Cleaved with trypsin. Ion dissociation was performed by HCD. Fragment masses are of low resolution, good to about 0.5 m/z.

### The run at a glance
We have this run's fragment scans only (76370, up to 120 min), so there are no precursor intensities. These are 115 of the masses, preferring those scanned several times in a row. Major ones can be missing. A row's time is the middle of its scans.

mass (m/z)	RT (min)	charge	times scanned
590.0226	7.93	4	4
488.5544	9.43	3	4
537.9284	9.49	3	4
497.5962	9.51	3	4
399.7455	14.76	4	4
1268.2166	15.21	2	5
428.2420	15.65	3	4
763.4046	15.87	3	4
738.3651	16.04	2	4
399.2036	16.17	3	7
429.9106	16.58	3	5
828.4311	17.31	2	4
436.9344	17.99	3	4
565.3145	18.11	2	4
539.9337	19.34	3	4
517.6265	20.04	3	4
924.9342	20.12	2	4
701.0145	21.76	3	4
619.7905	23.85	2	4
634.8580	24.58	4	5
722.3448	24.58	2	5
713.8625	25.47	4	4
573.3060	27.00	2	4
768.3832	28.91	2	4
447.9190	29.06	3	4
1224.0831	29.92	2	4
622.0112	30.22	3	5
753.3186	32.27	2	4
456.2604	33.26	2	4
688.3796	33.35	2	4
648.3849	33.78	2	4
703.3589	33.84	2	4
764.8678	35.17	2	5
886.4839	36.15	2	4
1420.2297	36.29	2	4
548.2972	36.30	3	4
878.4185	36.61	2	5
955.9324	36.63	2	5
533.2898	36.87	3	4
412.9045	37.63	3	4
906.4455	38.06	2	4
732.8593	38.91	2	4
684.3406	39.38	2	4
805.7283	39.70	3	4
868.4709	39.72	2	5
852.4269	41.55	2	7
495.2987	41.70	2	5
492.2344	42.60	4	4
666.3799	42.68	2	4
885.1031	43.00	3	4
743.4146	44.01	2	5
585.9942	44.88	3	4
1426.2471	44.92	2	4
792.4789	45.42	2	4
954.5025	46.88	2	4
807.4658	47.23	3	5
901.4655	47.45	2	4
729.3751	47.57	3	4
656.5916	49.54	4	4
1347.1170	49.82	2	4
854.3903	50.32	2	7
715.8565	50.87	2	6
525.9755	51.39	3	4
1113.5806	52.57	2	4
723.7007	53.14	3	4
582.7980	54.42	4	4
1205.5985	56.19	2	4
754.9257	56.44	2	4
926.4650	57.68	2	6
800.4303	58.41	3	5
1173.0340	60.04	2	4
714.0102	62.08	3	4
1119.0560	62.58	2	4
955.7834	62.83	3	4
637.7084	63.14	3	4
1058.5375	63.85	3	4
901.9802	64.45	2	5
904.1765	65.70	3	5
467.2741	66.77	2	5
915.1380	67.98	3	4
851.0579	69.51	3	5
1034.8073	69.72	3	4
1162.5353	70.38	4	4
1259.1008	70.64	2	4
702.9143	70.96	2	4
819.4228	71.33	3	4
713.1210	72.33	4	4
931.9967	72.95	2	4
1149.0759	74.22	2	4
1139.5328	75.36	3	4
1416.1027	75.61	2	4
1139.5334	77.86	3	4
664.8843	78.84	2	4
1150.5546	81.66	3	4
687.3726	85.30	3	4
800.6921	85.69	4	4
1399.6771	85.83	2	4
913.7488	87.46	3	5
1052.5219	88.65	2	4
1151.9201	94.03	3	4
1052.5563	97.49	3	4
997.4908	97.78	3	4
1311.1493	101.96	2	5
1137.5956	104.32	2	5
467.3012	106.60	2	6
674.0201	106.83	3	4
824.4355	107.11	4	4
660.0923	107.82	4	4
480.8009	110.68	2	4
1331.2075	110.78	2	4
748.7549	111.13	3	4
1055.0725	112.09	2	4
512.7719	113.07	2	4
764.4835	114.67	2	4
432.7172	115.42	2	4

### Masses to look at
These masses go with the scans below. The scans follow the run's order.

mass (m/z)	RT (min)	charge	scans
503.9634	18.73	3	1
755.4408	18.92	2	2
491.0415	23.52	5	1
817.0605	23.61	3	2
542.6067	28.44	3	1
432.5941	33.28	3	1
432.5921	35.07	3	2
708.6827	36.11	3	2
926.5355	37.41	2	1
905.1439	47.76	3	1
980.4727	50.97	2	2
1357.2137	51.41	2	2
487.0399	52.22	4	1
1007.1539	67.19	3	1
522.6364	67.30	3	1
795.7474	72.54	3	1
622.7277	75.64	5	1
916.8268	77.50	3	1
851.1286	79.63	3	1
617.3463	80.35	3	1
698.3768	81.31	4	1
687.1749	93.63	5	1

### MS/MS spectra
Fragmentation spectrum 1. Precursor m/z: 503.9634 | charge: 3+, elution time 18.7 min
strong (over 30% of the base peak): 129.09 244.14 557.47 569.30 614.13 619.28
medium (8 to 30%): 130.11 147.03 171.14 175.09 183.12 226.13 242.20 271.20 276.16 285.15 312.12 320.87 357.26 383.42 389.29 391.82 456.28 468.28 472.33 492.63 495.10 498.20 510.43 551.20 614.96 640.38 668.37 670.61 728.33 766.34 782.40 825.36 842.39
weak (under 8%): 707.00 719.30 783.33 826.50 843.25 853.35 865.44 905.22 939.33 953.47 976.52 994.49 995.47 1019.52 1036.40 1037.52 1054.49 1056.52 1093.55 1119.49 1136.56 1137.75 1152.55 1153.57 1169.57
Likeliest peptide: PLRTTVNNGTVLPK (prob. 0.99)
Peak assignments: 129.09 [y1-H2O], 147.03 [y1], 183.12 [a2], 226.13 [y2-H2O], 244.14 [y2], 285.15 [b5^2], 357.26 [y3], 391.82 [b7^2], 456.28 [y4], 468.28 [b4], 498.20 [precursor-H2O^3], 551.20 [b5-H2O], 557.47 [y5], 569.30 [b5], 640.38 [a6], 668.37 [b6], 707.00 [y13^2], 728.33 [y7], 782.40 [b7], 783.33 [b7 iso1], 842.39 [y8], 843.25 [y8 iso1], 953.47 [b9], 1037.52 [b10-NH3], 1054.49 [b10], 1136.56 [b11-NH3], 1137.75 [b11-NH3 iso1], 1153.57 [b11]

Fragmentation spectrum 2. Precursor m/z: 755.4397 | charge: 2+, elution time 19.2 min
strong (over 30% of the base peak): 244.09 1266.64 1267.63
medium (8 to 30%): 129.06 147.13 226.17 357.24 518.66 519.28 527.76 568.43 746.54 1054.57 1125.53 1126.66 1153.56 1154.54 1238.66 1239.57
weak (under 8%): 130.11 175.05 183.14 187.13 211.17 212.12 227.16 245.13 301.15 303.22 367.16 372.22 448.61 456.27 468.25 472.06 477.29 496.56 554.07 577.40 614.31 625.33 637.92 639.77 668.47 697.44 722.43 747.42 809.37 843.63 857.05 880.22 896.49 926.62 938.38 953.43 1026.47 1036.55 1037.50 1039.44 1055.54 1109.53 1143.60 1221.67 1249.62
The same neutral mass as scan 1, at another charge and at about the same time. The peaks in common include that scan's b6, b9, b10, b11, y1, y2, y3 and y4.
Likeliest peptide: PLRTTVNNGTVLPK (prob. 0.99)
Peak assignments: 129.06 [y1-H2O], 147.13 [y1], 183.14 [a2], 211.17 [b2], 226.17 [y2-H2O], 244.09 [y2], 357.24 [y3], 367.16 [b3], 456.27 [y4], 468.25 [b4], 527.76 [b10^2], 568.43 [b11-H2O^2], 614.31 [y6], 668.47 [b6], 746.54 [precursor-H2O^2], 896.49 [b8], 953.43 [b9], 1036.55 [b10-H2O], 1054.57 [b10], 1055.54 [b10 iso1], 1125.53 [y11-H2O or a11], 1143.60 [y11], 1153.56 [b11], 1154.54 [b11 iso1], 1238.66 [a12], 1249.62 [b12-NH3], 1266.64 [b12], 1267.63 [b12 iso1]

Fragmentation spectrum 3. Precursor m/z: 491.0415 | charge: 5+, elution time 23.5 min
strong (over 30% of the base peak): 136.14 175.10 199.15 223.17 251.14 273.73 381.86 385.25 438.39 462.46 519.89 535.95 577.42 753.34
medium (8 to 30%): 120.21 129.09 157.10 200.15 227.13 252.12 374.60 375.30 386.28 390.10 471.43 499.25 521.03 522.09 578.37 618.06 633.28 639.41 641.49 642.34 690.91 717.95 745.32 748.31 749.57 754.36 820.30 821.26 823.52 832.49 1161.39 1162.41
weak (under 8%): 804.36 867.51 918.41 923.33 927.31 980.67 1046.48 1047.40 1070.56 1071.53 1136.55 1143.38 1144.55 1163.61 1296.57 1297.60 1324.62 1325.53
Likeliest peptide: HLPEATHHFPEDYITDRSQR via the M+2 peak (prob. 0.99)
Peak assignments: 120.21 [F immonium], 136.14 [Y immonium], 157.10 [y1-H2O], 175.10 [y1], 223.17 [a2], 251.14 [b2], 273.73 [y4^2], 381.86 [y6^2], 390.10 [y3 or b10^3], 438.39 [y7^2], 462.46 [b8^2], 471.43 [b12^3], 519.89 [y8^2], 535.95 [b9^2], 577.42 [y9^2], 745.32 [y6-NH3], 823.52 [y13-H2O^2], 832.49 [y13^2], 923.33 [b8], 1070.56 [b9], 1296.57 [b11], 1297.60 [b11 iso1]

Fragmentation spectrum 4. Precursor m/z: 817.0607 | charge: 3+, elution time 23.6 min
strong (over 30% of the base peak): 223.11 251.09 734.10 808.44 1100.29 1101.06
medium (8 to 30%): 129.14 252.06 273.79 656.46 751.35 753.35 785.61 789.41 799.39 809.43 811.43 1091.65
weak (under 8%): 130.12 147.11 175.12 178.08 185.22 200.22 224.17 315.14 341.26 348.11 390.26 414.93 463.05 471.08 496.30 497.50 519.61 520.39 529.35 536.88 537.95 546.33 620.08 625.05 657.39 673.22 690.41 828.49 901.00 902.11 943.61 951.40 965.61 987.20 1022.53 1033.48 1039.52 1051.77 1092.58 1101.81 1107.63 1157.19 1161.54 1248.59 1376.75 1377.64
Likeliest peptide: HLPEATHHFPEDYITDRSQR (prob. 0.99)
Peak assignments: 175.12 [y1], 223.11 [a2], 251.09 [b2], 273.79 [y4^2], 348.11 [b3], 390.26 [y3], 529.35 [y4-NH3], 546.33 [y4], 690.41 [y11^2], 734.10 [y18^3], 753.35 [b19-H2O^3 or b19-NH3^3], 811.43 [precursor-H2O^3], 901.00 [y14^2], 951.40 [y15^2], 987.20 [y16^2], 1051.77 [y17^2], 1100.29 [y18^2]

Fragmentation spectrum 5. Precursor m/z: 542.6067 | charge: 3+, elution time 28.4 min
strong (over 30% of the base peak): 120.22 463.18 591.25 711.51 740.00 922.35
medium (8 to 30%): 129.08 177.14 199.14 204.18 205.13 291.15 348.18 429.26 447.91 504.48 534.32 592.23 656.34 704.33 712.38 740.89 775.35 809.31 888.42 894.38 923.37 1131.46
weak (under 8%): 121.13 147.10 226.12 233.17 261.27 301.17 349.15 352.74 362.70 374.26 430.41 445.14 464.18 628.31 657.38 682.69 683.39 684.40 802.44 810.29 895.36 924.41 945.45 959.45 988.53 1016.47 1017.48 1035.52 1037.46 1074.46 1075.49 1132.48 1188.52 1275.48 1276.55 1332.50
Likeliest peptide: FGGGNRYGLIGAN(deam)GSGK (prob. 0.98)
Peak assignments: 120.22 [F immonium], 129.08 [y1-H2O], 147.10 [y1], 177.14 [a2], 204.18 [y2], 205.13 [b2], 291.15 [y3], 301.17 [b4-H2O], 348.18 [y4], 352.74 [y8^2], 445.14 [y5-H2O], 463.18 [y5], 464.18 [y5 iso1], 534.32 [y6], 591.25 [y7], 592.23 [y7 iso1], 682.69 [y14^2], 704.33 [y8], 711.51 [y15^2], 740.00 [y16^2], 809.31 [b8], 810.29 [b8 iso1], 922.35 [b9], 923.37 [b9 iso1], 1035.52 [b10], 1037.46 [y11], 1074.46 [b11-H2O]

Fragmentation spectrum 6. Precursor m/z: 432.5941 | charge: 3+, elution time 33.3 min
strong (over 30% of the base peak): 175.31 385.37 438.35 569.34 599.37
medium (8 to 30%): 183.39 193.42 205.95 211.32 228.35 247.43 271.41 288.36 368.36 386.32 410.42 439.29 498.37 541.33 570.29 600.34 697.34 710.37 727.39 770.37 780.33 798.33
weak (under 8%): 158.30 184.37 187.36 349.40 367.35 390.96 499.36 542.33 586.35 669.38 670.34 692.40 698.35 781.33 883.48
Likeliest peptide: LLVSEGVNVIPR (prob. 0.95)
Peak assignments: 175.31 [y1], 193.42 [y3^2], 349.40 [y6^2], 367.35 [y3-H2O], 368.36 [y3-NH3], 385.37 [y3], 386.32 [y3 iso1], 599.37 [b6], 600.34 [b6 iso1], 697.34 [y6], 883.48 [y8]

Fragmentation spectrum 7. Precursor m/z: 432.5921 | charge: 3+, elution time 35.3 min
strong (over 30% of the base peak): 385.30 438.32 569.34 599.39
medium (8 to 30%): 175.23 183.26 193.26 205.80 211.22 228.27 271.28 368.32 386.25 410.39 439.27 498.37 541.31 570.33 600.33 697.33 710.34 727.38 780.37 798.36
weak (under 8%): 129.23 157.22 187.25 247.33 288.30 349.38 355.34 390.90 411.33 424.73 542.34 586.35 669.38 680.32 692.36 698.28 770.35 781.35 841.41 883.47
Likeliest peptide: LLVSEGVNVIPR (prob. 0.30); else RQSRNGVPLLR (prob. 0.15)
Peak assignments, taking the likeliest candidate: 157.22 [y1-H2O], 175.23 [y1], 193.26 [y3^2], 349.38 [y6^2], 368.32 [y3-NH3], 385.30 [y3], 386.25 [y3 iso1], 599.39 [b6], 600.33 [b6 iso1], 697.33 [y6], 883.47 [y8]

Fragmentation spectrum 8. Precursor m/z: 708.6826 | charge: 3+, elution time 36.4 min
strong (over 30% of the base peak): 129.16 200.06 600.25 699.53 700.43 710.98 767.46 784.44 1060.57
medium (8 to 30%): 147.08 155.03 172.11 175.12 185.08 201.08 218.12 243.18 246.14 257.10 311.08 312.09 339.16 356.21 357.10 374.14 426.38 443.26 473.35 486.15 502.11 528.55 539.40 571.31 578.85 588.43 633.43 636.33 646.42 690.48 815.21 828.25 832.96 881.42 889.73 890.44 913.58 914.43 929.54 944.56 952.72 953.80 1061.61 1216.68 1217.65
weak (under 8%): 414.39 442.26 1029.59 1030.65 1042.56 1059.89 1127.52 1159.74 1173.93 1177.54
Likeliest peptide: no confident match

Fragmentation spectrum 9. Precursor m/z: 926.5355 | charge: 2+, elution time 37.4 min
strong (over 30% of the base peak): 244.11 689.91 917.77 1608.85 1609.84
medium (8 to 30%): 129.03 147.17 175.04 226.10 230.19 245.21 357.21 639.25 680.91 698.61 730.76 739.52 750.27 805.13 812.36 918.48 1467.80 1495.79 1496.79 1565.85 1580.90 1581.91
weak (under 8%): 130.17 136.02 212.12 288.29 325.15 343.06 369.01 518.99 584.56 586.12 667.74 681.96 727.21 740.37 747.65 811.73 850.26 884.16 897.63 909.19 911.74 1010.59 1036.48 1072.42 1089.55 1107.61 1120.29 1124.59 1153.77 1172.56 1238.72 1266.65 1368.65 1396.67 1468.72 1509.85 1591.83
Compared with scan 1, the neutral mass is about 342.19 Da heavier. The peaks in common include scan 1's y1, y2 and y3. Shifted by that mass: scan 1's b6 to 1010.59 (b9 here), b7 to 1124.59 (b10 here), b10 to 1396.67 (b13 here), b11 to 1495.79 (b14 here).
Likeliest peptide: QTLPLRTTVNNGTVLPK (prob. 0.99)
Peak assignments: 129.03 [y1-H2O], 147.17 [y1], 212.12 [b2-H2O], 226.10 [y2-H2O], 230.19 [b2], 244.11 [y2], 325.15 [b3-H2O], 343.06 [b3], 357.21 [y3], 689.91 [b13-H2O^2], 739.52 [b14-H2O^2], 805.13 [b15^2], 812.36 [y15^2], 917.77 [precursor-H2O^2], 918.48 [precursor-NH3^2], 1010.59 [b9], 1107.61 [b10-NH3], 1124.59 [b10], 1238.72 [b11], 1368.65 [a13], 1396.67 [b13], 1467.80 [a14], 1495.79 [b14], 1496.79 [b14 iso1], 1509.85 [y14], 1580.90 [a15], 1591.83 [b15-NH3], 1608.85 [b15], 1609.84 [b15 iso1]

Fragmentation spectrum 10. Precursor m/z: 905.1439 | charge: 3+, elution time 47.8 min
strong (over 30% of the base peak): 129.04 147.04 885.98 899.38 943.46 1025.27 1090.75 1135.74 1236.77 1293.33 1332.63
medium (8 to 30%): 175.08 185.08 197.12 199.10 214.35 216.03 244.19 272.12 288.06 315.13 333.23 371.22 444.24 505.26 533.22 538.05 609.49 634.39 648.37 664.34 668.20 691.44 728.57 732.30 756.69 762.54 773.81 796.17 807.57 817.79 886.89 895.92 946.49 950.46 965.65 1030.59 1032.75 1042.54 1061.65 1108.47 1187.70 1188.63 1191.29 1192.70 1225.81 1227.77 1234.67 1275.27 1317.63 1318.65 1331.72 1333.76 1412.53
Likeliest peptide: KISN(deam)GEGVERVFQTHSPVVDSISVK (prob. 0.90)
Peak assignments: 129.04 [y1-H2O], 147.04 [y1], 315.13 [y3-H2O], 333.23 [y3], 444.24 [b4], 533.22 [y5], 648.37 [y6], 773.81 [b14^2], 885.98 [b16^2], 899.38 [precursor-H2O^3], 943.46 [y9], 1030.59 [y10], 1042.54 [y19^2], 1090.75 [b20^2], 1135.74 [y21^2], 1191.29 [b22^2], 1225.81 [b23-H2O^2], 1227.77 [y23-H2O^2], 1234.67 [b23^2], 1236.77 [y23^2], 1275.27 [b24-H2O^2], 1293.33 [y24^2], 1317.63 [b12], 1318.65 [b12 iso1]

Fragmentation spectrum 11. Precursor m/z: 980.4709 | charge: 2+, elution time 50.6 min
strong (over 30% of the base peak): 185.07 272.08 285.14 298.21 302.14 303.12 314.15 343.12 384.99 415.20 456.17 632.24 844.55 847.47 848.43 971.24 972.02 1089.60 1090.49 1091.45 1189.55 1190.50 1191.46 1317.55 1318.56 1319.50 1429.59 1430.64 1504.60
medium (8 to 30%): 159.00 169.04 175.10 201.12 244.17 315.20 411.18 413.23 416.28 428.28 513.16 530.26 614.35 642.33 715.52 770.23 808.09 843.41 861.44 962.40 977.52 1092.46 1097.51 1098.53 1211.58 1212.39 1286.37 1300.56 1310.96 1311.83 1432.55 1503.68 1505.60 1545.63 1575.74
Likeliest peptide: IAEAAWQVN(deam)ESTENIGAR (prob. 0.30); else IAEAAWQVNESTEN(deam)IGAR (prob. 0.20)
Peak assignments, taking the likeliest candidate: 159.00 [W immonium], 175.10 [y1], 185.07 [b2], 285.14 [y3-H2O], 303.12 [y3], 314.15 [b3], 428.28 [a5], 456.17 [b5], 513.16 [y5-NH3], 530.26 [y5], 614.35 [a6], 642.33 [b6], 770.23 [b7], 847.47 [y8], 971.24 [precursor-H2O^2], 1091.45 [y10], 1092.46 [y10 iso1], 1190.50 [y11], 1191.46 [y11 iso1], 1300.56 [y12-H2O], 1318.56 [y12], 1319.50 [y12 iso1], 1504.60 [y13], 1505.60 [y13 iso1], 1575.74 [y14]

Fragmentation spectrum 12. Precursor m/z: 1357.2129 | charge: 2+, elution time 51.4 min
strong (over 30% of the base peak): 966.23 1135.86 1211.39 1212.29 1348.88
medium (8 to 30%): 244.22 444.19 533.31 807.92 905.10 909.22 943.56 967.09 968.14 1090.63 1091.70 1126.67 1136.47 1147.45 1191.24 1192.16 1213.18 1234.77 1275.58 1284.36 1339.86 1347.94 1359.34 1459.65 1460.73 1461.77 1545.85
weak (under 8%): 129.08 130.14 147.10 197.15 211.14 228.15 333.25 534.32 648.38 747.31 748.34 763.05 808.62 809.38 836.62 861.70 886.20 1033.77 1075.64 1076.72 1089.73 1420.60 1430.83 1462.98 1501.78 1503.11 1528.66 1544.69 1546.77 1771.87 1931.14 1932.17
Likeliest peptide: KISN(deam)GEGVERVFQTHSPVVDSISVK (prob. 0.45)
Peak assignments: 129.08 [y1-H2O], 147.10 [y1], 228.15 [y2-H2O], 333.25 [y3], 444.19 [b4], 533.31 [y5], 534.32 [y5 iso1], 648.38 [y6], 747.31 [y7], 748.34 [y7 iso1], 943.56 [y9], 1126.67 [y21-H2O^2], 1135.86 [y21^2], 1191.24 [b22^2], 1234.77 [b23^2], 1284.36 [b24^2 or y24-H2O^2], 1347.94 [precursor-H2O^2], 1528.66 [b14-H2O]

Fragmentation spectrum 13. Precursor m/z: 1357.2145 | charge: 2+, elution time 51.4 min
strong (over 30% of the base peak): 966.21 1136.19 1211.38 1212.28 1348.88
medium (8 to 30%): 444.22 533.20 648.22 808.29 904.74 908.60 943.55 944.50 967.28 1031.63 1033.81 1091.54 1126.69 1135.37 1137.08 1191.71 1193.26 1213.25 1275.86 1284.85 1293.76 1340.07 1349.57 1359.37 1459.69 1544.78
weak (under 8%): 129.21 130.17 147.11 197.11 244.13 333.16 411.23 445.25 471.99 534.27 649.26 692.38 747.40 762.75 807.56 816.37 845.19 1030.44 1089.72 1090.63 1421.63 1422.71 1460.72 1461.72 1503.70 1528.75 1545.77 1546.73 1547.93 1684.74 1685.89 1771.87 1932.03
The same neutral mass as scan 10, in a different charge state, but 4 min later. The peaks in common include scan 10's b4, y1, y3, y5, y6, y9, y10 and y21^2.
Likeliest peptide: KISN(deam)GEGVERVFQTHSPVVDSISVK (prob. 0.60)
Peak assignments: 129.21 [y1-H2O], 147.11 [y1], 333.16 [y3], 444.22 [b4], 445.25 [b4 iso1], 533.20 [y5], 534.27 [y5 iso1], 648.22 [y6], 649.26 [y6 iso1], 747.40 [y7], 943.55 [y9], 944.50 [y9 iso1], 1030.44 [y10], 1033.81 [b19^2 or y19-H2O^2], 1126.69 [y21-H2O^2], 1135.37 [y21^2], 1193.26 [y22^2], 1528.75 [b14-H2O]

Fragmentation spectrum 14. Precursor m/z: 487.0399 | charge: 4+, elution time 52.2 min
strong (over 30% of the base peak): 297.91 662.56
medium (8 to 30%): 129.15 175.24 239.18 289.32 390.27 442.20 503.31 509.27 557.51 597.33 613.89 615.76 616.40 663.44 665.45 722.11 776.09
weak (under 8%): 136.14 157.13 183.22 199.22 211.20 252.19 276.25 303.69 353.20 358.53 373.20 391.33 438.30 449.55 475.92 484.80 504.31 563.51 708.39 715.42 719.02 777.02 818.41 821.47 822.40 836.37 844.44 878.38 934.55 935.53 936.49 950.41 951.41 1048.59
Likeliest peptide: GVTHNIPLLREVIINTR (prob. 0.99)
Peak assignments: 129.15 [a2], 175.24 [y1], 252.19 [y4^2], 276.25 [y2], 373.20 [y3-NH3], 390.27 [y3], 391.33 [y3 iso1], 442.20 [y11^3], 503.31 [y4], 504.31 [y4 iso1], 509.27 [b5], 557.51 [y9^2 or b15^3], 597.33 [y15^3], 613.89 [y10^2], 615.76 [b11^2], 616.40 [y5], 662.56 [y11^2], 665.45 [b12^2], 715.42 [y6], 719.02 [y12^2], 722.11 [b13^2], 776.09 [y13^2], 935.53 [y16-H2O^2]

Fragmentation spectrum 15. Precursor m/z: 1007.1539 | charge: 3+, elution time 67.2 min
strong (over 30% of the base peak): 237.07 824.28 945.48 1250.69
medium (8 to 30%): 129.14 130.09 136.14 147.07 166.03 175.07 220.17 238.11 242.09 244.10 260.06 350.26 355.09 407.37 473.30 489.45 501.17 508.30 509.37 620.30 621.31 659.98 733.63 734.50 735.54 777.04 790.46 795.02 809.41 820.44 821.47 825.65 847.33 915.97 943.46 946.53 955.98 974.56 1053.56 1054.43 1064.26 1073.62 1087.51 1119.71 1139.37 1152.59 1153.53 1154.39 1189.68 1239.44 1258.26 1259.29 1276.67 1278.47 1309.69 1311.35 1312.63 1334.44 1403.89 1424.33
Likeliest peptide: ATSINLDHNSVSSSSENSDEPLNLTFIK (prob. 0.99)
Peak assignments: 129.14 [y1-H2O], 147.07 [y1], 260.06 [b3], 407.37 [y3], 473.30 [y8^2], 508.30 [y4], 620.30 [b12^2], 735.54 [y6], 847.33 [y15^2], 915.97 [b18^2], 945.48 [y8], 946.53 [y8 iso1], 1053.56 [b10], 1054.43 [b10 iso1], 1152.59 [b11], 1153.53 [b11 iso1], 1189.68 [y10], 1258.26 [y23-H2O^2], 1276.67 [y11], 1424.33 [y26^2]

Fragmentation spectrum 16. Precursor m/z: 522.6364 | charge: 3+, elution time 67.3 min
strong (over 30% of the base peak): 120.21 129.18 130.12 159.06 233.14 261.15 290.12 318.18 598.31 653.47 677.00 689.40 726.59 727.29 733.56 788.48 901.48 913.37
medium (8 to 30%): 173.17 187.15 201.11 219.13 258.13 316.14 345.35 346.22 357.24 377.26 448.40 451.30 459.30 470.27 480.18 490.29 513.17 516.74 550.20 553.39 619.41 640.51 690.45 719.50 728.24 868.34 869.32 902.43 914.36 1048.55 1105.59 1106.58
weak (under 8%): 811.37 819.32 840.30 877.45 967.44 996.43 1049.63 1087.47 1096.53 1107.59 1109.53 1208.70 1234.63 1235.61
Likeliest peptide: LFAEGFLVTEIAKK (prob. 0.99)
Peak assignments: 120.21 [F immonium], 129.18 [y1-H2O], 233.14 [a2], 258.13 [y2-NH3], 261.15 [b2], 345.35 [y6^2], 346.22 [y3], 451.30 [y8^2], 459.30 [y4], 516.74 [precursor-H2O^3], 553.39 [y10^2], 653.47 [y12^2], 689.40 [y6], 690.45 [y6 iso1], 727.29 [y13^2], 788.48 [y7], 877.45 [b8], 901.48 [y8], 902.43 [y8 iso1], 1048.55 [y9], 1049.63 [y9 iso1], 1105.59 [y10], 1106.58 [y10 iso1], 1107.59 [b10], 1234.63 [y11], 1235.61 [y11 iso1]

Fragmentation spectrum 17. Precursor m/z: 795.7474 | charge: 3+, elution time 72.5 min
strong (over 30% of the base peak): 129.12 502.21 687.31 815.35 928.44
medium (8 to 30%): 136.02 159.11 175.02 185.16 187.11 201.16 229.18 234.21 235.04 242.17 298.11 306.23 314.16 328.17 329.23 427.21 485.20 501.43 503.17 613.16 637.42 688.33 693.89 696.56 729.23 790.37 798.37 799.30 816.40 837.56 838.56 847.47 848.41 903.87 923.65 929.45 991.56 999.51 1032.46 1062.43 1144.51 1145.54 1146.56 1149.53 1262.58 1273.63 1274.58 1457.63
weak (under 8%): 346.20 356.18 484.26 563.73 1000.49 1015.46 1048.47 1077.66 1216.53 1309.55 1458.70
Likeliest peptide: KLPAEEFLSEELALQGQPGNSK (prob. 0.99)
Peak assignments: 129.12 [y1-H2O], 234.21 [y2], 242.17 [b2], 484.26 [y5-H2O], 485.20 [y5-NH3], 502.21 [y5], 503.17 [y5 iso1], 563.73 [b10-H2O^2], 637.42 [b11^2], 687.31 [y7], 688.33 [y7 iso1], 693.89 [b12^2], 729.23 [y14^2 or b13^2], 798.37 [b7-NH3 or y8-NH3], 815.35 [y8 or b7], 928.44 [y9 or b8], 999.51 [y10], 1000.49 [y10 iso1], 1015.46 [b9], 1144.51 [b10], 1145.54 [b10 iso1], 1273.63 [b11], 1274.58 [b11 iso1], 1457.63 [y14 or b13]

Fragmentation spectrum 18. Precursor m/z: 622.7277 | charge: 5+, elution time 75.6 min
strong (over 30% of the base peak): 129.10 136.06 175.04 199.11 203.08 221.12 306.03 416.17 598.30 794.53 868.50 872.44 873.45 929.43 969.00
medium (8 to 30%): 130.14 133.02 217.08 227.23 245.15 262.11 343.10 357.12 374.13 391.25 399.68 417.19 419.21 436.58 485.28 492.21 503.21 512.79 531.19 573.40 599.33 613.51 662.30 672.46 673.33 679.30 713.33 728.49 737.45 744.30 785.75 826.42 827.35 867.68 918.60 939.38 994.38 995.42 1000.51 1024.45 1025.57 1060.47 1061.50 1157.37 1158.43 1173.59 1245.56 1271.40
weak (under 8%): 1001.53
Likeliest peptide: LLEAKN(deam)STAMLTTFNEVNMKPIMDLRK (prob. 0.90)
Peak assignments: 129.10 [y1-H2O], 199.11 [a2], 227.23 [b2], 416.17 [y3], 417.19 [y3 iso1], 531.19 [y4], 662.30 [y5], 679.30 [b13-H2O^2], 737.45 [y12^2], 794.53 [y13^2], 872.44 [y7], 873.45 [y7 iso1], 918.60 [y15^2], 929.43 [b9], 969.00 [y16^2], 1000.51 [y8], 1001.53 [y8 iso1], 1025.57 [y17^2], 1060.47 [b10], 1061.50 [b10 iso1], 1173.59 [b11], 1245.56 [y10]

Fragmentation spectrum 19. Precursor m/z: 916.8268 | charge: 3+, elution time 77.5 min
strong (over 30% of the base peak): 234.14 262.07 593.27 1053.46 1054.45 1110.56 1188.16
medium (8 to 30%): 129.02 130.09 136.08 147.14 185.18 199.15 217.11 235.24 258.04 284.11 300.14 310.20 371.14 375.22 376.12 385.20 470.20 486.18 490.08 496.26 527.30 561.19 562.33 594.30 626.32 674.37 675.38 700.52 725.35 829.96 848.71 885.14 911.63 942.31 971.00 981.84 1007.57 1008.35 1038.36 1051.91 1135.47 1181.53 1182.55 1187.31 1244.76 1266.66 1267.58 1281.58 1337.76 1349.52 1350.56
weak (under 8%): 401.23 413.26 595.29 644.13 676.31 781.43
Likeliest peptide: NFIDAIIKEKINPAGAPTYVPGEYK (prob. 0.99)
Peak assignments: 129.02 [y1-H2O], 136.08 [Y immonium], 147.14 [y1], 234.14 [a2], 262.07 [b2], 310.20 [y2], 375.22 [b3], 376.12 [b3 iso1], 490.08 [b4], 496.26 [y4], 527.30 [y9^2], 561.19 [b5], 562.33 [b5 iso1], 593.27 [y5], 594.30 [y5 iso1], 674.37 [b6], 675.38 [y13^2 or y6-NH3], 700.52 [b12^2], 829.96 [y23^3], 848.71 [b16^2], 981.84 [y18^2], 1038.36 [y19^2], 1053.46 [y9], 1181.53 [y11], 1349.52 [y13], 1350.56 [y13 iso1]

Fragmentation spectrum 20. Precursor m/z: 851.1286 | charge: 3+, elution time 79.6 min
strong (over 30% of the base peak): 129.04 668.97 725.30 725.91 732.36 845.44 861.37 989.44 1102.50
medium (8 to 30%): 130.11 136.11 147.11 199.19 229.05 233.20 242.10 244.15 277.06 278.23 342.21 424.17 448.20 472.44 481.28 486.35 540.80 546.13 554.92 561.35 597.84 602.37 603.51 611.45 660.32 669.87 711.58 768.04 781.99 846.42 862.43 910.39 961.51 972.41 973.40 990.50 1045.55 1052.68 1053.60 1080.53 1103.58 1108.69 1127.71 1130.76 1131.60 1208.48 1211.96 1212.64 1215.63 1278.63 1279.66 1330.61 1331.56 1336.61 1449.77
Likeliest peptide: KYTNRGLQFLDLIQEGNIGLMK (prob. 0.99)
Peak assignments: 129.04 [y1-H2O], 136.11 [Y immonium], 147.11 [y1], 278.23 [y2], 448.20 [y4], 481.28 [b8^2], 554.92 [b9^2], 561.35 [y5], 611.45 [b10^2], 660.32 [b11-NH3^2 or b11-H2O^2], 668.97 [b11^2], 725.30 [b12^2], 732.36 [y7], 781.99 [b13^2], 845.44 [precursor-H2O^3], 861.37 [y8], 862.43 [y8 iso1], 910.39 [b15^2], 961.51 [b8], 972.41 [y9-NH3], 973.40 [y9-NH3 iso1], 989.44 [y9], 990.50 [y9 iso1], 1052.68 [b18^2], 1080.53 [a9 or y19^2], 1102.50 [y10], 1103.58 [y10 iso1], 1130.76 [y20^2], 1211.96 [y21^2], 1215.63 [y11], 1330.61 [y12], 1331.56 [y12 iso1], 1336.61 [b11], 1449.77 [b12]

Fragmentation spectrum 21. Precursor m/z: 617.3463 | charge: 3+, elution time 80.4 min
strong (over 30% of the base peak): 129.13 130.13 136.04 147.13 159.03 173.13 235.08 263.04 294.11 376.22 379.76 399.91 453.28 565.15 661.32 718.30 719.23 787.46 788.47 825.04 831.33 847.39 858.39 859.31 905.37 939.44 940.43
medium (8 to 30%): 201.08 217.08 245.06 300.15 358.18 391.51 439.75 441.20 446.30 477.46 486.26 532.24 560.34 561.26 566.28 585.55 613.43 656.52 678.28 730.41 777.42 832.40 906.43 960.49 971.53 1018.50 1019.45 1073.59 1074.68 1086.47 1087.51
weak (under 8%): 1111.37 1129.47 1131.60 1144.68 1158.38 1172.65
Likeliest peptide: YINKLSGELIDITDKK (prob. 0.99)
Peak assignments: 136.04 [Y immonium], 147.13 [y1], 453.28 [b8^2], 730.41 [y13^2], 787.46 [y14^2], 905.37 [b8], 906.43 [b8 iso1], 1018.50 [b9], 1019.45 [b9 iso1]

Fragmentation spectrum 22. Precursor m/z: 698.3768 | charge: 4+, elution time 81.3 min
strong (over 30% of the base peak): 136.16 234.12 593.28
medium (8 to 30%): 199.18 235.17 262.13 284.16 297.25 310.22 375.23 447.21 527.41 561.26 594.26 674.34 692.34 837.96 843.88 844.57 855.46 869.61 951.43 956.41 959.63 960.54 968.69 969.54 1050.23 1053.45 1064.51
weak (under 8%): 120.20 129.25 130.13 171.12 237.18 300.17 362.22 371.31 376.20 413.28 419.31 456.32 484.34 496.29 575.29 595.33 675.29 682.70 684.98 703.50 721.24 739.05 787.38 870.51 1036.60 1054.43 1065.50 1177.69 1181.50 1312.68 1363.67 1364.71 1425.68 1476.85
Likeliest peptide: NFIDAIIKEK(ac)INPAGAPTYVPGEYK (prob. 0.45); else NFIDAIIK(ac)EKINPAGAPTYVPGEYK (prob. 0.35)
Peak assignments, taking the likeliest candidate: 120.20 [F immonium], 136.16 [Y immonium], 234.12 [a2], 262.13 [b2], 297.25 [y5^2], 310.22 [y2], 375.23 [b3], 496.29 [y4], 527.41 [y9^2], 561.26 [b5], 575.29 [y5-H2O], 593.28 [y5], 594.26 [y5 iso1], 674.34 [b6], 692.34 [y6], 787.38 [b7], 843.88 [y23^3], 855.46 [y7], 869.61 [b16^2], 956.41 [y8], 959.63 [b18-H2O^2], 968.69 [b18^2], 1050.23 [b19^2 or y19-H2O^2], 1053.45 [y9], 1054.43 [y9 iso1], 1181.50 [y11]

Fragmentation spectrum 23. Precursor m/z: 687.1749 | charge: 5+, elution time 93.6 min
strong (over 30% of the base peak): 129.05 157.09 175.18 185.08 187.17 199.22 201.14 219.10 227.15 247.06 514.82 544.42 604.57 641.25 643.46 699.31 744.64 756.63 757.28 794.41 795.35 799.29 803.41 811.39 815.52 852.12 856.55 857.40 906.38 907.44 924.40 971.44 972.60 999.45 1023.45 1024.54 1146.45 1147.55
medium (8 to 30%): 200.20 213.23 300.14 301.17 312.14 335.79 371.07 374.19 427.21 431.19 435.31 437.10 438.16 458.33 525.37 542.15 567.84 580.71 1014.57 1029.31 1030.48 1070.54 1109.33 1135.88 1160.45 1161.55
Likeliest peptide: DGKQLPPHVRIWDSVTLNTLHVIGIGFFDR via the M+1 peak (prob. 0.99)
Peak assignments: 157.09 [y1-H2O], 175.18 [y1], 301.17 [b3], 437.10 [y3], 542.15 [b5], 580.71 [y10^2], 641.25 [y5], 811.39 [y7], 815.52 [b14^2], 852.12 [y15^2], 924.40 [y8], 1023.45 [y9], 1029.31 [b18^2], 1070.54 [b19-H2O^2], 1135.88 [b20^2], 1160.45 [y10], 1161.55 [y10 iso1]

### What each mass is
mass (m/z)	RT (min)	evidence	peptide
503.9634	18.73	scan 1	PLRTTVNNGTVLPK
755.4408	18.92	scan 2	PLRTTVNNGTVLPK
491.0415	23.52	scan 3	HLPEATHHFPEDYITDRSQR via the M+2 peak
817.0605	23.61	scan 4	HLPEATHHFPEDYITDRSQR
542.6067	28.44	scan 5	FGGGNRYGLIGAN(deam)GSGK
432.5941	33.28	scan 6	LLVSEGVNVIPR
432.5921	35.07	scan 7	LLVSEGVNVIPR (only a guess)
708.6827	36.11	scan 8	not assigned
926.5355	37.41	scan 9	QTLPLRTTVNNGTVLPK
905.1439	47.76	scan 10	KISN(deam)GEGVERVFQTHSPVVDSISVK
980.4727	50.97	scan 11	IAEAAWQVN(deam)ESTENIGAR (only a guess)
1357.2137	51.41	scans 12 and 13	KISN(deam)GEGVERVFQTHSPVVDSISVK (uncertain)
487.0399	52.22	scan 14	GVTHNIPLLREVIINTR
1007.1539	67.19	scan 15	ATSINLDHNSVSSSSENSDEPLNLTFIK
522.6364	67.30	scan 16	LFAEGFLVTEIAKK
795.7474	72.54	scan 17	KLPAEEFLSEELALQGQPGNSK
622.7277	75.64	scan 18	LLEAKN(deam)STAMLTTFNEVNMKPIMDLRK
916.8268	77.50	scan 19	NFIDAIIKEKINPAGAPTYVPGEYK
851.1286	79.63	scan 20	KYTNRGLQFLDLIQEGNIGLMK
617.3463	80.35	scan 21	YINKLSGELIDITDKK
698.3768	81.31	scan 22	NFIDAIIKEK(ac)INPAGAPTYVPGEYK (only a guess)
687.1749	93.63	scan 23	DGKQLPPHVRIWDSVTLNTLHVIGIGFFDR via the M+1 peak